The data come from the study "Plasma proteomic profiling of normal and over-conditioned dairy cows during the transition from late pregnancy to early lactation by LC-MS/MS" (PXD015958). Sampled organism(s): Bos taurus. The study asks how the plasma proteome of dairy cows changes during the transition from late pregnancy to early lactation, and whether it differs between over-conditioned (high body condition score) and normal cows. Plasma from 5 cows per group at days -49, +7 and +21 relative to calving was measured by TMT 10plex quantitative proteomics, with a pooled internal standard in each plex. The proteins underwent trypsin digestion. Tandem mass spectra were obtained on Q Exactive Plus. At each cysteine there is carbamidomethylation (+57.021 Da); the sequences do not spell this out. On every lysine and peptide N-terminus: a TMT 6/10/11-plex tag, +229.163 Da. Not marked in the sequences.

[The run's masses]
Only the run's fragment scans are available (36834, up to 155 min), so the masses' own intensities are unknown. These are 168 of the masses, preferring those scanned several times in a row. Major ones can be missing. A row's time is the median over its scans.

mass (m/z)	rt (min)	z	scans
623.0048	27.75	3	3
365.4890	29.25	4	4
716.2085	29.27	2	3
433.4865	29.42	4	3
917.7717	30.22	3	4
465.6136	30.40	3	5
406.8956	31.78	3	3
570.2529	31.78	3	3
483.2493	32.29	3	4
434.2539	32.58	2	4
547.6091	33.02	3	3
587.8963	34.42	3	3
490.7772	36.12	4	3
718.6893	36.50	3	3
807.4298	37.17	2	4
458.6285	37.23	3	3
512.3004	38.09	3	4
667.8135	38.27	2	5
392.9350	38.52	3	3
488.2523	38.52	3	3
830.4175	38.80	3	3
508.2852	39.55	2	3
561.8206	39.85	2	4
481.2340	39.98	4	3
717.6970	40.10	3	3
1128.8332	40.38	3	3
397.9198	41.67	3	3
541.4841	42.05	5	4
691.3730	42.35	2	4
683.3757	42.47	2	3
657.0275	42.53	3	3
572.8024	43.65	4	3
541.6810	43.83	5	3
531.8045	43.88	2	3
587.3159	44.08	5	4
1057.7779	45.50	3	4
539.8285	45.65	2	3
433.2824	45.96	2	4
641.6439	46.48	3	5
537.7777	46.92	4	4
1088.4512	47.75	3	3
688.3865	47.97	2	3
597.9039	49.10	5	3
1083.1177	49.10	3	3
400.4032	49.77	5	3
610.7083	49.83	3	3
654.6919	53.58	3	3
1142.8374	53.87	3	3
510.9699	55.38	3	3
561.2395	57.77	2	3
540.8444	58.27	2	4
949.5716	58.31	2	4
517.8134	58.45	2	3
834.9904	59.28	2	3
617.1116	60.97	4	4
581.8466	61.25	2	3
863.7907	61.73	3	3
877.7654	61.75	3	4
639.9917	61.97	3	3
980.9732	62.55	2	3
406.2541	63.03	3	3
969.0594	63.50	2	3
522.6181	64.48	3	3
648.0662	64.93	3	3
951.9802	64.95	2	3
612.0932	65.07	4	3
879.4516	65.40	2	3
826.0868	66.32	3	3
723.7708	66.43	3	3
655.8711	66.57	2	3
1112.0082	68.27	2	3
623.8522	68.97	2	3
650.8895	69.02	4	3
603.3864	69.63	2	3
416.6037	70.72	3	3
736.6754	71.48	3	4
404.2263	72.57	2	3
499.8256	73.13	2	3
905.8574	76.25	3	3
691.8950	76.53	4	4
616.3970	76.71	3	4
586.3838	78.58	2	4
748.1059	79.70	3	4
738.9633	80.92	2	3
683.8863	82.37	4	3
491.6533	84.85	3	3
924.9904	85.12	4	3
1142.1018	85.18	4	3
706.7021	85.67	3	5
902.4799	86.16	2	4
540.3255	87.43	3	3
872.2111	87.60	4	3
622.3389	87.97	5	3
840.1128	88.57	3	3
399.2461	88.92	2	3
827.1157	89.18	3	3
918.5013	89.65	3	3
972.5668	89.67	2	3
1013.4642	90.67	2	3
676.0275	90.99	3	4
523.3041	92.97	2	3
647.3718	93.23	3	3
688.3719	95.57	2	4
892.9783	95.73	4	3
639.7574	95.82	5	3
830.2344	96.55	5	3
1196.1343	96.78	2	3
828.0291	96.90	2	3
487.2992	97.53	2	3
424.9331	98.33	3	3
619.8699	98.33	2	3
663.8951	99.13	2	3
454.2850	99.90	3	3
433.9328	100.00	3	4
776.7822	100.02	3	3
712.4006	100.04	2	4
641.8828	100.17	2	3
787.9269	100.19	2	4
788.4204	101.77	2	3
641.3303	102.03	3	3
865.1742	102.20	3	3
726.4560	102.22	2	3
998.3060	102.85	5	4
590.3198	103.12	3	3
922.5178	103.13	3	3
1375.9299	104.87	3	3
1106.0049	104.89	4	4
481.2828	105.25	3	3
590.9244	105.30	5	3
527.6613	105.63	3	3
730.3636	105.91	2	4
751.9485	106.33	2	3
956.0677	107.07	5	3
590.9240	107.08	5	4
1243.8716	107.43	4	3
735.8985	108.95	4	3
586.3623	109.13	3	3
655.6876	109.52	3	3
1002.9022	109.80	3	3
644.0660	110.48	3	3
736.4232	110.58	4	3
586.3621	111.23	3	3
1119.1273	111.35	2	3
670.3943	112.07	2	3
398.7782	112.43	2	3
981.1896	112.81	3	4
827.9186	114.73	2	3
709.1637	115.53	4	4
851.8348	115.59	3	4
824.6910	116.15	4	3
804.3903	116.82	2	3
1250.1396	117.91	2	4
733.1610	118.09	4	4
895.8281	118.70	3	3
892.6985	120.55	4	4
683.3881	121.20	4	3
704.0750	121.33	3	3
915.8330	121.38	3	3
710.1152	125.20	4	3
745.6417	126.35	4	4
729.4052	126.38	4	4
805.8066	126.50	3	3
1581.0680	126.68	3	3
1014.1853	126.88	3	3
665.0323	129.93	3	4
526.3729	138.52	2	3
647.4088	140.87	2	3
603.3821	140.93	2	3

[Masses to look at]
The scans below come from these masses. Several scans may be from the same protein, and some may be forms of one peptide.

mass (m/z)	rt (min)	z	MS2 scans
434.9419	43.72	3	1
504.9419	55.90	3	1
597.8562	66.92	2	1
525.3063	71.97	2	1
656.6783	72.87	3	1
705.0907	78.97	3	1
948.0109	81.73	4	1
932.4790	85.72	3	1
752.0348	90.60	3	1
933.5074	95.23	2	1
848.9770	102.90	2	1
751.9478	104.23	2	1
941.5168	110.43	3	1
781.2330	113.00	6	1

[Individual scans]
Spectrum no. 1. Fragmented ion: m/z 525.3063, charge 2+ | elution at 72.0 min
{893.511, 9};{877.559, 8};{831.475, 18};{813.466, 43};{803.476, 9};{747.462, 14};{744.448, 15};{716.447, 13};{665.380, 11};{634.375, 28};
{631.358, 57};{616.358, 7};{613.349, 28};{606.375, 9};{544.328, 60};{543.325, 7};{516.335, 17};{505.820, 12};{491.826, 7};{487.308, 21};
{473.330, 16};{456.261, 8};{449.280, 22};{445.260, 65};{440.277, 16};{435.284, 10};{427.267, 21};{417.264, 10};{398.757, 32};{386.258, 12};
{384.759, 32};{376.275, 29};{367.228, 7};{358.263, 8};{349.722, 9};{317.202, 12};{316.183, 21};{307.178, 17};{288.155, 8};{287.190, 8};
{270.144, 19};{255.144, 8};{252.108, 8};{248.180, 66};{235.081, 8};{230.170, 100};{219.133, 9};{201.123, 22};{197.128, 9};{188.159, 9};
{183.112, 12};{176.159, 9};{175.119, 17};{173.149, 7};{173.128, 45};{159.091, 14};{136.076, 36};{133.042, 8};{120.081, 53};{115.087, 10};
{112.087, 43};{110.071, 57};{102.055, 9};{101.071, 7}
Candidates:
- SQVSLSLS	confident, 99%
Fragment matches: 101.071 = imm. Q, 201.123 = y2-H2O, 219.133 = y2, 230.170 = tag ion, 288.155 = y3-H2O, 317.202 = b1, 417.264 = a2, 445.260 = b2, 516.335 = a3, 544.328 = b3, 613.349 = b4-H2O, 631.358 = b4, 716.447 = a5, 744.448 = b5, 803.476 = a6, 813.466 = b6-H2O, 831.475 = b6

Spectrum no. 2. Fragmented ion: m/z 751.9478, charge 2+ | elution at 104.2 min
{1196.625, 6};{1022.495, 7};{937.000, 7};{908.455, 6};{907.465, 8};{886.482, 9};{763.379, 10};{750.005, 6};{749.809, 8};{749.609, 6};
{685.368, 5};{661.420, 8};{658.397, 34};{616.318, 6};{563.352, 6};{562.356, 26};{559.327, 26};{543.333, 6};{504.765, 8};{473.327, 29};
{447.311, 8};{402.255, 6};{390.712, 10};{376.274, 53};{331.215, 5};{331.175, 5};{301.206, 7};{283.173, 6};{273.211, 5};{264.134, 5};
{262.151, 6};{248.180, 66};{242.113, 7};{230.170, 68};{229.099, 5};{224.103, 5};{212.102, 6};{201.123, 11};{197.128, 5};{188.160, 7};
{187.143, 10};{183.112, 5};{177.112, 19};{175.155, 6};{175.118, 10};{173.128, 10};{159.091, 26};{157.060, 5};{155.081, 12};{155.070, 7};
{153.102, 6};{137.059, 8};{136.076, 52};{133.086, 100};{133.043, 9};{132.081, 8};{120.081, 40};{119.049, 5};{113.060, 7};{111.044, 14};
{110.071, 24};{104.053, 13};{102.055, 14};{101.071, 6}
Candidates: no reliable match

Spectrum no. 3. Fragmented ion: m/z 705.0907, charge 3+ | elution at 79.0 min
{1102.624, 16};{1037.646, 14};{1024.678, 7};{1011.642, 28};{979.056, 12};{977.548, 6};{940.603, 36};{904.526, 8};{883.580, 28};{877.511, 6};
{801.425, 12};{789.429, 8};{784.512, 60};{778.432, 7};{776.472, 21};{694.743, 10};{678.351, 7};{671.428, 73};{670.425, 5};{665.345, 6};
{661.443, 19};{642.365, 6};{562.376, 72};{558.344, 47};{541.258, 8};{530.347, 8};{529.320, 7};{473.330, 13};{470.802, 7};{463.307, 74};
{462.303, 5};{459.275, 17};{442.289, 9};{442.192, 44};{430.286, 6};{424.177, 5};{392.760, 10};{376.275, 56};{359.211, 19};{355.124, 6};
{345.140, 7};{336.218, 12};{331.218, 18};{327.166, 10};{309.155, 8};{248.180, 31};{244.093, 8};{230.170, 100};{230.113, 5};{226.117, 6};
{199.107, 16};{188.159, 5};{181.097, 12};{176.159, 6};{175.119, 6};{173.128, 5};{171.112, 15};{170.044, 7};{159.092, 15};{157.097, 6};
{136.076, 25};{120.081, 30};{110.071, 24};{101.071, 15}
Candidates:
- TQVLLVGAPTQDVVSK	confident, 99%
Fragment matches: 101.071 = imm. Q, 157.097 = VG internal, 171.112 = PT-CO internal, 181.097 = PT-H2O internal, 199.107 = PT internal, 226.117 = GAP internal, 230.113 = TQ internal, 230.170 = tag ion, 244.093 = QD internal, 309.155 = PTQ-H2O internal, 327.166 = PTQ internal, 331.218 = b1, 345.140 = TQD internal, 376.275 = y1, 442.192 = PTQD internal, 459.275 = b2, 463.307 = y2, 530.347 = a3, 541.258 = PTQDV internal, 558.344 = b3, 562.376 = y3, 661.443 = y4, 671.428 = b4, 776.472 = y5, 784.512 = b5, 883.580 = b6, 904.526 = y6, 940.603 = b7, 1011.642 = b8, 1102.624 = y8

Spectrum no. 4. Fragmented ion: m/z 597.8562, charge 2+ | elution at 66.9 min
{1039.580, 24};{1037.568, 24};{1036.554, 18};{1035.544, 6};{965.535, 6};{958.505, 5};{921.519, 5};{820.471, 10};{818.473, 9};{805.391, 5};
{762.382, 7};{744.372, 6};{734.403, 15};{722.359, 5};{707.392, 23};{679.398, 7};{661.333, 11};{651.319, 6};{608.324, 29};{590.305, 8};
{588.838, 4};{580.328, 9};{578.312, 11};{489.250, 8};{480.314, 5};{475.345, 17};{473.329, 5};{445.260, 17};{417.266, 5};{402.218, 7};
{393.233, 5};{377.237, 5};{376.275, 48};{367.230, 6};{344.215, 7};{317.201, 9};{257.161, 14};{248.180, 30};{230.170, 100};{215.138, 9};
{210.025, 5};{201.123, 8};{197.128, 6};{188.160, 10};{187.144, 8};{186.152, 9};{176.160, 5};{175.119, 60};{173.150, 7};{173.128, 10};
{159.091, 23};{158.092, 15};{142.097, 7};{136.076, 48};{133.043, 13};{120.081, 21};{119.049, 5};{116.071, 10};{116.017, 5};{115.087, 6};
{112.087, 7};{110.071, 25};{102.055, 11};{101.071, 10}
Candidates:
- FGSSVITVR	confident, 99%
Fragment matches: 112.087 = imm. R-NH3, 120.081 = imm. F, 158.092 = y1-NH3, 175.119 = y1, 230.170 = tag ion, 257.161 = y2-NH3, 377.237 = b1, 580.328 = a4, 608.324 = b4, 679.398 = a5, 707.392 = b5, 818.473 = y8, 820.471 = b6, 921.519 = b7

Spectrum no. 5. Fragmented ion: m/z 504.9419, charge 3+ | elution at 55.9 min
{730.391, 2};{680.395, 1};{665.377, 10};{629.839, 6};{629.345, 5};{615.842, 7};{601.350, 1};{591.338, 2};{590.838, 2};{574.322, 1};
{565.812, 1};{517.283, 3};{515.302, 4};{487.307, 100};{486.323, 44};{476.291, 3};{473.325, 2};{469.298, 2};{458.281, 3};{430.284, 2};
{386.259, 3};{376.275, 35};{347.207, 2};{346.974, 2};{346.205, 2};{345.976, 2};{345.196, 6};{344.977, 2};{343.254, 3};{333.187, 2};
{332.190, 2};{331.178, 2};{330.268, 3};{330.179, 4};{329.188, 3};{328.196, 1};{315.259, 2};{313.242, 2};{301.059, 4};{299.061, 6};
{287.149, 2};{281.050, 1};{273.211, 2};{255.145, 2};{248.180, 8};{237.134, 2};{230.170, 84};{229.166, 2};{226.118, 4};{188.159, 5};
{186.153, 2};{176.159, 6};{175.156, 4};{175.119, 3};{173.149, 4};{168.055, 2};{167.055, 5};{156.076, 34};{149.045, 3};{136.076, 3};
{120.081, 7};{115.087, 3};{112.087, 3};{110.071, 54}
Candidates:
- DLGNTFRPQVH	confident, 99%
Fragment matches: 110.071 = imm. H, 112.087 = imm. R-NH3, 120.081 = imm. F, 156.076 = y1, 226.118 = PQ internal, 230.170 = tag ion, 237.134 = y2-H2O, 255.145 = y2, 345.196 = b1, 430.284 = a2, 458.281 = b2, 487.307 = a3, 515.302 = b3, 517.283 = b7^2, 565.812 = b8^2, 601.350 = a4, 629.345 = b4, 629.839 = b9^2, 730.391 = b5

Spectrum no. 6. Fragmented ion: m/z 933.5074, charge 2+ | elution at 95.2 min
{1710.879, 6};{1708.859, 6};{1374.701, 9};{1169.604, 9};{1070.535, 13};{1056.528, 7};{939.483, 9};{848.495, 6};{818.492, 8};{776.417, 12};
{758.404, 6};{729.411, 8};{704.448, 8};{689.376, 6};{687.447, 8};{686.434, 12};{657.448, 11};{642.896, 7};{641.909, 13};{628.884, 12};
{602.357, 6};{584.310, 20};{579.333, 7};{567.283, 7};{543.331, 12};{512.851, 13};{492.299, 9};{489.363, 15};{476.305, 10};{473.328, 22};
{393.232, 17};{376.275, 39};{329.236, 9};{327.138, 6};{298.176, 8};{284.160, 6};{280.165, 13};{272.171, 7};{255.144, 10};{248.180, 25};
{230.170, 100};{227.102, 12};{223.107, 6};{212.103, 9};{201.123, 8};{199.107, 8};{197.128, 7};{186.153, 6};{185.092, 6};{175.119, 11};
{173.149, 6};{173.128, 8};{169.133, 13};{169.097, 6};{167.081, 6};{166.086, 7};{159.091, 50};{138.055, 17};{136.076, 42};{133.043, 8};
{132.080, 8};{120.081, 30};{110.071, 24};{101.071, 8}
Candidates:
- YVSWYQLIPGSAPR	confident, 99%
Fragment matches: 101.071 = imm. Q, 136.076 = imm. Y, 159.091 = imm. W, 175.119 = y1, 230.170 = tag ion, 255.144 = y2-NH3, 272.171 = y2, 393.232 = b1, 492.299 = b2, 567.283 = y6-NH3, 579.333 = b3, 584.310 = y6, 1056.528 = b6, 1169.604 = b7, 1374.701 = y12

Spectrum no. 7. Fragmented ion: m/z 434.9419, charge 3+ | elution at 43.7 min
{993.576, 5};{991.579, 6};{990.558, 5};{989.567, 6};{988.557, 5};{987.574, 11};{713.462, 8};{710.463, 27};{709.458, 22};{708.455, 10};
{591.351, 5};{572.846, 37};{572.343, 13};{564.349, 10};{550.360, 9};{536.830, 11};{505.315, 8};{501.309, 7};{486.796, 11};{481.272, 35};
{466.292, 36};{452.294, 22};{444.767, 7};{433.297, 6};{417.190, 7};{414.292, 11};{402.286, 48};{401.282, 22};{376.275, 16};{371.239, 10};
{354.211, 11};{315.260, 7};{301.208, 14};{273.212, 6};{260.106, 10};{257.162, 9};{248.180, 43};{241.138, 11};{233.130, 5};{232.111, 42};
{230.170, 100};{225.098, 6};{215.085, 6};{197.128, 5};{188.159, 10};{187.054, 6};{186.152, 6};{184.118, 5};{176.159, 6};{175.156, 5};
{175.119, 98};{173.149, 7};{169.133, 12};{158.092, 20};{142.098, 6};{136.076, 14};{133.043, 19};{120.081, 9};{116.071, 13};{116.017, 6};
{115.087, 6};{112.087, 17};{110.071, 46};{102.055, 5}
Candidates:
- AICKPVR with an M+1 precursor	probable, 90%
Fragment matches: 112.087 = imm. R-NH3, 133.043 = imm. C(cam), 158.092 = y1-NH3, 175.119 = y1, 230.170 = tag ion, 257.162 = y2-NH3, 273.212 = a1, 301.208 = b1, 354.211 = y3-NH3, 371.239 = y3, 414.292 = b2, 444.767 = y5^2, 466.292 = b4^2, 501.309 = y6^2, 564.349 = b6^2

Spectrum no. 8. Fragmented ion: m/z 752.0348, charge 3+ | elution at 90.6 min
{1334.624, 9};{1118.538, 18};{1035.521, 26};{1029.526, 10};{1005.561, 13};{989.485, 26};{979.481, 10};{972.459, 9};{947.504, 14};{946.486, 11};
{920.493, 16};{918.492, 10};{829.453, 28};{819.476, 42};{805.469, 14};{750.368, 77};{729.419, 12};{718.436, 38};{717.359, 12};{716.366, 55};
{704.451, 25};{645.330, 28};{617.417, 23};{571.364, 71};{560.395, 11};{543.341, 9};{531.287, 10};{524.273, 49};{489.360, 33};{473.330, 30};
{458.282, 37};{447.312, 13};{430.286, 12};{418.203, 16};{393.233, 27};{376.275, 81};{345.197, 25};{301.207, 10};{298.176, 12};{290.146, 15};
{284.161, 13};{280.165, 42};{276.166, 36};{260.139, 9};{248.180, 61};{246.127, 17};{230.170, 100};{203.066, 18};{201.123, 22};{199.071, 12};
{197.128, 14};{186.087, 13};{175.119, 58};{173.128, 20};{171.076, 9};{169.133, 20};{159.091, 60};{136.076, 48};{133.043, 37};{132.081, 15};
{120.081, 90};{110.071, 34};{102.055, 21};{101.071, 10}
Candidates:
- DLLFSDDTECLANLQDR	confident, 99%
Fragment matches: 101.071 = imm. Q, 102.055 = imm. E, 120.081 = imm. F, 133.043 = imm. C(cam), 175.119 = y1, 230.170 = tag ion, 290.146 = y2, 345.197 = b1, 418.203 = y3, 430.286 = a2, 458.282 = b2, 531.287 = y4, 571.364 = b3, 645.330 = y5, 716.366 = y6, 718.436 = b4, 805.469 = b5, 829.453 = y7, 920.493 = b6, 972.459 = y8-NH3, 989.485 = y8, 1035.521 = b7, 1118.538 = y9

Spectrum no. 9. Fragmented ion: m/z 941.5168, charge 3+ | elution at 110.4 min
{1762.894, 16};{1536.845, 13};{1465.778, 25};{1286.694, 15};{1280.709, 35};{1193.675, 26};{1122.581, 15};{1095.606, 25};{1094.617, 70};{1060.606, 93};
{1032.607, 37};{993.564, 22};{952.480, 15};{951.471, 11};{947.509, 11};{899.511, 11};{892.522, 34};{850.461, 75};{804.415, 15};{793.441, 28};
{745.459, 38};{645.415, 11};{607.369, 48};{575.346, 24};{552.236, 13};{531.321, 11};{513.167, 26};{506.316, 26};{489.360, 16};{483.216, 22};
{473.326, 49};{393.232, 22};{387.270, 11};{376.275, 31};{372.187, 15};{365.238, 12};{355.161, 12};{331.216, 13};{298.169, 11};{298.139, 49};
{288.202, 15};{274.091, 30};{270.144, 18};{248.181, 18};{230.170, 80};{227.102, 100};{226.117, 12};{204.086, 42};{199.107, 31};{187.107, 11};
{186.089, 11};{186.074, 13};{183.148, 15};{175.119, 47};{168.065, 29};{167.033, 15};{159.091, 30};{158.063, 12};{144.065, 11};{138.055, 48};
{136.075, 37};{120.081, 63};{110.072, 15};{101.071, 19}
Candidates:
- YLTWGPLPEAGQSVTTFAVTSVLR	confident, 99%
Fragment matches: 101.071 = imm. Q, 120.081 = imm. F, 136.075 = imm. Y, 159.091 = imm. W, 175.119 = y1, 187.107 = SV internal, 199.107 = PE-CO internal, 227.102 = PE internal, 230.170 = tag ion, 288.202 = y2, 298.139 = PEA internal, 355.161 = PEAG internal, 365.238 = a1, 372.187 = GQSV internal, 387.270 = y3, 393.232 = b1, 483.216 = PEAGQ internal, 506.316 = b2, 575.346 = y5, 607.369 = b3, 745.459 = y7, 793.441 = b4, 850.461 = b5, 892.522 = y8, 947.509 = b6, 993.564 = y9, 1032.607 = a7, 1060.606 = b7, 1094.617 = y10, 1193.675 = y11, 1280.709 = y12, 1286.694 = b9, 1465.778 = y14, 1536.845 = y15

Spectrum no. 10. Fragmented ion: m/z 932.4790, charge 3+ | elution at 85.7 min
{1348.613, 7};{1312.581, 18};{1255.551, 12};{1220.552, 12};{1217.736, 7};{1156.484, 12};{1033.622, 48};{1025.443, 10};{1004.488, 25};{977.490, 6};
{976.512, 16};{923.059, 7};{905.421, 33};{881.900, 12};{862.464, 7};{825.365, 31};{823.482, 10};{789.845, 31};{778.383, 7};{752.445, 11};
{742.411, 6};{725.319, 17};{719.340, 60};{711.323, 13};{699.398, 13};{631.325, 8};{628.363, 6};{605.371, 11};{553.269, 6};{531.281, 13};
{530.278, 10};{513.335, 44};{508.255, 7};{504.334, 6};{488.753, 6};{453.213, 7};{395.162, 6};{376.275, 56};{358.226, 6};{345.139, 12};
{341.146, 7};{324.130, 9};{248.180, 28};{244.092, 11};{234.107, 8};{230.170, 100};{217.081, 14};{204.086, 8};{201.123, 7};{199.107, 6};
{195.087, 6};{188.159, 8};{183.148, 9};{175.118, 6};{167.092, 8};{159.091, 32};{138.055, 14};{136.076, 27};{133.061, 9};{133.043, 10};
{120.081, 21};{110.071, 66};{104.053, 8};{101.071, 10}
Candidates:
- QGDTFSCMVGHEALPLAFTQK	confident, 99%
Fragment matches: 101.071 = imm. Q, 104.053 = imm. M, 110.071 = imm. H, 120.081 = imm. F, 133.043 = imm. C(cam), 230.170 = tag ion, 324.130 = GHE internal, 358.226 = b1, 376.275 = y1, 395.162 = GHEA internal, 504.334 = y2, 530.278 = b3, 605.371 = y3, 631.325 = b4, 725.319 = b11^2, 742.411 = y11^2, 752.445 = y4, 778.383 = b5, 789.845 = b12^2, 823.482 = y5, 825.365 = b13^2, 881.900 = b14^2, 1025.443 = b7, 1033.622 = y7, 1156.484 = b8, 1217.736 = y9, 1255.551 = b9, 1312.581 = b10

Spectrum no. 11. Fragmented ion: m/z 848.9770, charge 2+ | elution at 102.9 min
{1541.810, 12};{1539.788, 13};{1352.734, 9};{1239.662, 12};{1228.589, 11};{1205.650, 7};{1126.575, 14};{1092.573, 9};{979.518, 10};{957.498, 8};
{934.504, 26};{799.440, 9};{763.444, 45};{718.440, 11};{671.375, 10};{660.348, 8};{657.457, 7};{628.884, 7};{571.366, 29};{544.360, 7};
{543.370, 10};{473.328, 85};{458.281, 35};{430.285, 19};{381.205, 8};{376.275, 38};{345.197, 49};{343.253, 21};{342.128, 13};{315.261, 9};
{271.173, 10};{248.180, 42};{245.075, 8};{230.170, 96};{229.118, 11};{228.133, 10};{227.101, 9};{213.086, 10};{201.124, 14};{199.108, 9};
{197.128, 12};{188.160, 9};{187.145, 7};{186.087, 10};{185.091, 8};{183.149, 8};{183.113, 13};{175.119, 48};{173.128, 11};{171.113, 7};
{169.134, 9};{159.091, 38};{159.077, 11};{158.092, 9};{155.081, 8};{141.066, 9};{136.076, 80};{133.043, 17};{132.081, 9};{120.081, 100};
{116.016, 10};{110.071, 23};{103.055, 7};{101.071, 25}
Candidates:
- DLLFTDSAIGFLR	confident, 99%
Fragment matches: 120.081 = imm. F, 158.092 = y1-NH3, 175.119 = y1, 230.170 = tag ion, 271.173 = y2-NH3, 345.197 = b1, 430.285 = a2, 458.281 = b2, 543.370 = a3, 571.366 = b3, 718.440 = b4, 763.444 = y7, 934.504 = b6, 979.518 = y9, 1092.573 = b8, 1126.575 = y10, 1205.650 = b9, 1239.662 = y11, 1352.734 = y12

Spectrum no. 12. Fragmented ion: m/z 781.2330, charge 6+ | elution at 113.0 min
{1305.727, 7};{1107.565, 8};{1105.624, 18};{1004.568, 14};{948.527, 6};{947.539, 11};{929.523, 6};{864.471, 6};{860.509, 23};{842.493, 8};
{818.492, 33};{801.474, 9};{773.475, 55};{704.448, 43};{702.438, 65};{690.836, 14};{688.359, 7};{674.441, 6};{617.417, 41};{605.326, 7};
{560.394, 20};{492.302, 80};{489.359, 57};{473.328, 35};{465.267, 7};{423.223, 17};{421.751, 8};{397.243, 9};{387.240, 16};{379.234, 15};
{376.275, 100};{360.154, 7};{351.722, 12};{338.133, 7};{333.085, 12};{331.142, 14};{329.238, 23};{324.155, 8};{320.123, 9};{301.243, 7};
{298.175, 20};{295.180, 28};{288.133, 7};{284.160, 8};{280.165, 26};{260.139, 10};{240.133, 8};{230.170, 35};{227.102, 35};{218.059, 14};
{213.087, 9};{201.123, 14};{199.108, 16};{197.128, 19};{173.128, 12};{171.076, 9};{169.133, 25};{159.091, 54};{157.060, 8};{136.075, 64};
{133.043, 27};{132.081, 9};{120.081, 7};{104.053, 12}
Candidates:
- SPFLVEQFQEYFLGGLEDMAFWSTNIYHLTSYM(+15.99)LK with an M+3 precursor	unlikely, 20%
- SPFLVEQFQEYFLGGLEDM(+15.99)AFWSTNIYHLTSYMLK with an M+3 precursor	unlikely, 10%
Fragment matches for the first candidate: 104.053 = imm. M, 120.081 = imm. F, 136.075 = imm. Y, 159.091 = imm. W, 230.170 = tag ion, 376.275 = y1, 489.359 = y2, 773.475 = b5, 1305.727 = b9

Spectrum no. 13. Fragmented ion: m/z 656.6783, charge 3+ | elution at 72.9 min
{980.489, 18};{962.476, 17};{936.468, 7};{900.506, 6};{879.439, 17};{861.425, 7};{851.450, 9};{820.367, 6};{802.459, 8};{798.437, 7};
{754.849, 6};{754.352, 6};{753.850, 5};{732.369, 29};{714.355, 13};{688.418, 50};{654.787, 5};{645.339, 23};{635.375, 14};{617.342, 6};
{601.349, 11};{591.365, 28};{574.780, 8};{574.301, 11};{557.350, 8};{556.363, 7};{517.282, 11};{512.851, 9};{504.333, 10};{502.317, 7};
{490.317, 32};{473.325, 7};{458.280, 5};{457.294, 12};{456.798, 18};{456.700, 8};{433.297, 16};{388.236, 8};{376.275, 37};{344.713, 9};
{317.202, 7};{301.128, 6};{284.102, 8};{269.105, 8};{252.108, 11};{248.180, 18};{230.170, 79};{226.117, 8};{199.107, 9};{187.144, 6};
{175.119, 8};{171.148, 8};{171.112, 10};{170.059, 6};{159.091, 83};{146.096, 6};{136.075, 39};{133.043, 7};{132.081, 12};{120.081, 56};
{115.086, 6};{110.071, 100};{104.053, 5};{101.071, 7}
Candidates:
- SAEGASFTWNPTGGK	confident, 99%
Fragment matches: 120.081 = imm. F, 159.091 = imm. W, 171.112 = PT-CO internal, 199.107 = PT internal, 230.170 = tag ion, 301.128 = WN internal, 317.202 = b1, 344.713 = y5^2, 376.275 = y1, 388.236 = b2, 433.297 = y2, 490.317 = y3, 517.282 = b3, 574.301 = b4, 591.365 = y4, 617.342 = a5, 645.339 = b5, 688.418 = y5, 714.355 = b6-H2O, 732.369 = b6, 802.459 = y6, 861.425 = b7-H2O, 879.439 = b7, 962.476 = b8-H2O, 980.489 = b8

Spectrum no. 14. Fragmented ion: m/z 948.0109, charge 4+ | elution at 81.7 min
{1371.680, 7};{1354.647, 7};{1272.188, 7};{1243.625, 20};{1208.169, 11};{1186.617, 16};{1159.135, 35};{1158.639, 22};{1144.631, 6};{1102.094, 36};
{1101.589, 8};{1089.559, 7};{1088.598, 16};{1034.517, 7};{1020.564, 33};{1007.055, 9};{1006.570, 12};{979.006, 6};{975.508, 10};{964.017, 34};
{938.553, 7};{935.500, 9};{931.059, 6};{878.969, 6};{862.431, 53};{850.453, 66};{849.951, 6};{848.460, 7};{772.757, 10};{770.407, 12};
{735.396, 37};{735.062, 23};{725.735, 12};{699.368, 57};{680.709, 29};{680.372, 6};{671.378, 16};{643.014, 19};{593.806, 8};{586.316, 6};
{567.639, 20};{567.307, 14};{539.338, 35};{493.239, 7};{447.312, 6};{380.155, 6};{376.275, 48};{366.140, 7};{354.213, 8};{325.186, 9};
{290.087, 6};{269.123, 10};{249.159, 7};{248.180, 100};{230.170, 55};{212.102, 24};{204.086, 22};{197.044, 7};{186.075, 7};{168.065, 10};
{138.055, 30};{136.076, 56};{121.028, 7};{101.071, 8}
Candidates:
- DKSKSQVSLSLSSVTTEDTATYYCAK with an M+3 precursor	possible, 40%
- DKSKSQ(+0.98)VSLSLSSVTTEDTATYYCAK with an M+2 precursor	unlikely, 15%
Fragment matches for the first candidate: 101.071 = imm. Q, 136.076 = imm. Y, 230.170 = tag ion, 376.275 = y1, 447.312 = y2, 770.407 = y4, 1034.517 = y6

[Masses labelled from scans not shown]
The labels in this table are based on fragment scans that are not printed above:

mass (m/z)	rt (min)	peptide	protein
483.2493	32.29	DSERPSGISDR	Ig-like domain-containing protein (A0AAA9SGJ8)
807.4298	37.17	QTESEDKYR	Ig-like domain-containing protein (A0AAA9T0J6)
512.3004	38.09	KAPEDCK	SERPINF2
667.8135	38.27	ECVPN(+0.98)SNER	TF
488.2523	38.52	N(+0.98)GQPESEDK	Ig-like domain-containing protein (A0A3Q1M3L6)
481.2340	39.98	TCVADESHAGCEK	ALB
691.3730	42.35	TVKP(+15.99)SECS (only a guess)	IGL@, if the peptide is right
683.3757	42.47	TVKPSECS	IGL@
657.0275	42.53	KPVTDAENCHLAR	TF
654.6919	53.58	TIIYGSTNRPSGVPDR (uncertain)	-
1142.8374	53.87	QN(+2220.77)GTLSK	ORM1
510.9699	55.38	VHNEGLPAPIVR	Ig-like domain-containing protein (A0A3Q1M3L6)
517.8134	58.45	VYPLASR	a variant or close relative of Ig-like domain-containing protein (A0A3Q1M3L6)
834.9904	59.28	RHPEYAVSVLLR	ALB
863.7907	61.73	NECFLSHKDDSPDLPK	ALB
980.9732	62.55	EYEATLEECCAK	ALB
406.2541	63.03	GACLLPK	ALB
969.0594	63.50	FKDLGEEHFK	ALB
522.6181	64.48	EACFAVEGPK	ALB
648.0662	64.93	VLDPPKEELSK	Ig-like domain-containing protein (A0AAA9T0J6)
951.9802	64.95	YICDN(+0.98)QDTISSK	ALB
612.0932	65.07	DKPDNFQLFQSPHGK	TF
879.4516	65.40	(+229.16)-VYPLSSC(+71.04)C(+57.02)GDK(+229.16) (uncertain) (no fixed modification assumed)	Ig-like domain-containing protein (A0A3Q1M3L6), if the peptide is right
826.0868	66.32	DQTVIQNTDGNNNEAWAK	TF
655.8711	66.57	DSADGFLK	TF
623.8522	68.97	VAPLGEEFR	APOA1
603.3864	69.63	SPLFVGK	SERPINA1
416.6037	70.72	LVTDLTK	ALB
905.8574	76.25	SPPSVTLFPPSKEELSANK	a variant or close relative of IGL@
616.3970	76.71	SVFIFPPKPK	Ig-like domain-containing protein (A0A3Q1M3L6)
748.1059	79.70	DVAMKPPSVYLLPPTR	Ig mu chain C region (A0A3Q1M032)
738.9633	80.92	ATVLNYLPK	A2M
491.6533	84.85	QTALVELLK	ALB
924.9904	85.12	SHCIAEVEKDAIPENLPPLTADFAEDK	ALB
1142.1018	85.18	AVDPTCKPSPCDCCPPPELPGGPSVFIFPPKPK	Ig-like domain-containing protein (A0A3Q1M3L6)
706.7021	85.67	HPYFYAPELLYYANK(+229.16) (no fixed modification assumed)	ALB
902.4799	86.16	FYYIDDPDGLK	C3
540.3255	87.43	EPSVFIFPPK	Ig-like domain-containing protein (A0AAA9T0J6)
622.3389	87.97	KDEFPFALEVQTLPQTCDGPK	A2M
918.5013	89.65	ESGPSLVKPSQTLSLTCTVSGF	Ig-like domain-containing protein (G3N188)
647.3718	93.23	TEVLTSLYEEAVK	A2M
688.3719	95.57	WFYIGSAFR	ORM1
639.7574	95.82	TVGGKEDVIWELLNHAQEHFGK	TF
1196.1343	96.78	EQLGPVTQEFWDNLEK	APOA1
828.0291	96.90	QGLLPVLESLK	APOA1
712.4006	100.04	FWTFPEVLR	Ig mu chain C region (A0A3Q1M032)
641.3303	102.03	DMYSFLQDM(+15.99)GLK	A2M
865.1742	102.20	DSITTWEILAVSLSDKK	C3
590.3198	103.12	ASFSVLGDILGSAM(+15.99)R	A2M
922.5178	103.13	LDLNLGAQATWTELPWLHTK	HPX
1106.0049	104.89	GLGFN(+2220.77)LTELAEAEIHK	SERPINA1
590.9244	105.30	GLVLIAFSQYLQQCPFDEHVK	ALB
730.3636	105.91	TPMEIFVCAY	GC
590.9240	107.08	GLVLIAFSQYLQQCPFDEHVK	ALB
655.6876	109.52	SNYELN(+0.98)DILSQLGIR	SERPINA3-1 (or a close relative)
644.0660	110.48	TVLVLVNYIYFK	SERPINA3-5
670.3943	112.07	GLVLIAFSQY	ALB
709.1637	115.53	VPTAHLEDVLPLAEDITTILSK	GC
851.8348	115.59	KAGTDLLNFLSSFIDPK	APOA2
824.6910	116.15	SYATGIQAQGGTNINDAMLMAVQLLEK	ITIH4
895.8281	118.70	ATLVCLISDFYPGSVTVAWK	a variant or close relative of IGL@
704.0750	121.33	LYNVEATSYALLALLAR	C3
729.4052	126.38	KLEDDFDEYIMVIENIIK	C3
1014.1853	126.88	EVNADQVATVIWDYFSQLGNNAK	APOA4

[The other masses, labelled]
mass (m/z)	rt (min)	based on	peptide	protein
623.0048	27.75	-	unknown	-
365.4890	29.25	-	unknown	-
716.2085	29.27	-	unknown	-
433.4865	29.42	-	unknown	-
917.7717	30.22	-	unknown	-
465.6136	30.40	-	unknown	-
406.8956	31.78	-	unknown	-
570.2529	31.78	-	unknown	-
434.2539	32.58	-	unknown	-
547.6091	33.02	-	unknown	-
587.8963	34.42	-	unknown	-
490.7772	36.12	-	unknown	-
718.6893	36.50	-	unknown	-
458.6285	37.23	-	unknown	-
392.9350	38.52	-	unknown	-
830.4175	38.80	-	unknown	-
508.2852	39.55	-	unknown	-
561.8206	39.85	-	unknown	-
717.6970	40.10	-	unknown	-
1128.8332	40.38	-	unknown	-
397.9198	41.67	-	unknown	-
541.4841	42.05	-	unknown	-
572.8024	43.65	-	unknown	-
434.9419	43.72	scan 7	AICKPVR with an M+1 precursor	C2
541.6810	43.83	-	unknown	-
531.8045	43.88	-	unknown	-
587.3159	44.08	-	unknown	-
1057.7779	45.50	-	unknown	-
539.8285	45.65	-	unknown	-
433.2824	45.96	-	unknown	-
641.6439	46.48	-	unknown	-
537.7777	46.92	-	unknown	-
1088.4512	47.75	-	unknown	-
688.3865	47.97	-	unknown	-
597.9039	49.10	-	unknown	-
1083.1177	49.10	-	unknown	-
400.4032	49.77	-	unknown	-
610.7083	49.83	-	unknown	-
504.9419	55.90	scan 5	DLGNTFRPQVH	Ig-like domain-containing protein (A5D7Q2)
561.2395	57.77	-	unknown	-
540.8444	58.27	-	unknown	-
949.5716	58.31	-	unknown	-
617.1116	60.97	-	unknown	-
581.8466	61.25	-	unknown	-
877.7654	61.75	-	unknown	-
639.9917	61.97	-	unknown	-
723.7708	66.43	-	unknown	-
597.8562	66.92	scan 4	FGSSVITVR	GPLD1
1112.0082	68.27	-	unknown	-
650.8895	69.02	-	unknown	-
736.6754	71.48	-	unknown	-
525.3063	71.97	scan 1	SQVSLSLS	Ig-like domain-containing protein (A5D7Q2)
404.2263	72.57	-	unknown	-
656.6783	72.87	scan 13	SAEGASFTWNPTGGK	Ig-like domain-containing protein (A5D7Q2)
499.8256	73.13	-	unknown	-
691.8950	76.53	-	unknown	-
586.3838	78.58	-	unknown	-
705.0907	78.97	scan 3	TQVLLVGAPTQDVVSK	GPLD1
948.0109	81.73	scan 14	DKSKSQVSLSLSSVTTEDTATYYCAK with an M+3 precursor (only a guess)	Ig-like domain-containing protein (A5D7Q2), if the peptide is right
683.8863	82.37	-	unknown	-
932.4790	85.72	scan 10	QGDTFSCMVGHEALPLAFTQK	Ig-like domain-containing protein (A5D7Q2)
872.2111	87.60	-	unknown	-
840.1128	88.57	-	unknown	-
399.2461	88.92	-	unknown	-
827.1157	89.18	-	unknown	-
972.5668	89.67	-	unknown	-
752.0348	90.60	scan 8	DLLFSDDTECLANLQDR	INHCA
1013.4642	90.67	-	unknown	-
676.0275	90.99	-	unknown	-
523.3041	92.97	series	probably a PEG-type polymer or detergent, in a series 44.026 Da apart in neutral mass	-
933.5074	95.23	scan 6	YVSWYQLIPGSAPR	IGL@
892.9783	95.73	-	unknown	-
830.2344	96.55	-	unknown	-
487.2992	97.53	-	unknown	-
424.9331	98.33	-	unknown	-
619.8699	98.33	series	probably a PEG-type polymer or detergent, in a series 44.026 Da apart in neutral mass	-
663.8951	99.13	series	probably a PEG-type polymer or detergent, in a series 44.026 Da apart in neutral mass	-
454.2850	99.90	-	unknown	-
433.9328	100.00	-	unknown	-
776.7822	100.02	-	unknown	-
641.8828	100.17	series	probably a PEG-type polymer or detergent, in a series 44.026 Da apart in neutral mass	-
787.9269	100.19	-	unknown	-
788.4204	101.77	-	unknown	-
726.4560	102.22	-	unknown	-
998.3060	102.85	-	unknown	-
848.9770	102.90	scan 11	DLLFTDSAIGFLR	a variant or close relative of INHCA
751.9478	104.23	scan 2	unknown	-
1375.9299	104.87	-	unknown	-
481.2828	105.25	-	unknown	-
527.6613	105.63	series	probably a PEG-type polymer or detergent, in a series 44.026 Da apart in neutral mass	-
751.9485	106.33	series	probably a PEG-type polymer or detergent, in a series 44.026 Da apart in neutral mass	-
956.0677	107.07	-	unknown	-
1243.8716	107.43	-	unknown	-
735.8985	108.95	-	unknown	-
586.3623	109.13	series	probably a PEG-type polymer or detergent, in a series 44.026 Da apart in neutral mass	-
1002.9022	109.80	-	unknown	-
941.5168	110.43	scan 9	YLTWGPLPEAGQSVTTFAVTSVLR	Ig-like domain-containing protein (A5D7Q2)
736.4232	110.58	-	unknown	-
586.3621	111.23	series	probably a PEG-type polymer or detergent, in a series 44.026 Da apart in neutral mass	-
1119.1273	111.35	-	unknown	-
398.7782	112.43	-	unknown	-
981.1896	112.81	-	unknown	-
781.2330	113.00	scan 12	SPFLVEQFQEYFLGGLEDMAFWSTNIYHLTSYM(+15.99)LK with an M+3 precursor (only a guess)	GPLD1, if the peptide is right
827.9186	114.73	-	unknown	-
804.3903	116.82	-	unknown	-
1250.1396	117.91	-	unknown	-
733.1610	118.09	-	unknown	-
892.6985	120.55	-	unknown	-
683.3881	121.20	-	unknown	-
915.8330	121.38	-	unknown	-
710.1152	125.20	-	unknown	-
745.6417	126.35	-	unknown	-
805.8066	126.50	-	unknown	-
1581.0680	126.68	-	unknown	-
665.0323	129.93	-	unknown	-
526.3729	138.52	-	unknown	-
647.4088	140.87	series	probably a PEG-type polymer or detergent, in a series 44.026 Da apart in neutral mass	-
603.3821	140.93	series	probably a PEG-type polymer or detergent, in a series 44.026 Da apart in neutral mass	-

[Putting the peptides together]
- Scans 1, 5, 9, 10 and 13: 5 peptides of Ig-like domain-containing protein (A5D7Q2). These scans cover residues 95-102, 287-301, 355-365, 410-433 and 441-461 of its 487 residues. Scan 14 may belong here too.
- Scans 3 and 4: 2 peptides of Phosphatidylinositol-glycan-specific phospholipase D (GPLD1, P80109). These scans cover residues 662-677 and 799-807 of its 839 residues. Scan 12 may belong here too.
- Scans 8 and 11: 2 peptides of Inhibitor of carbonic anhydrase (INHCA, A0A3Q1MUV9) or of its close relatives.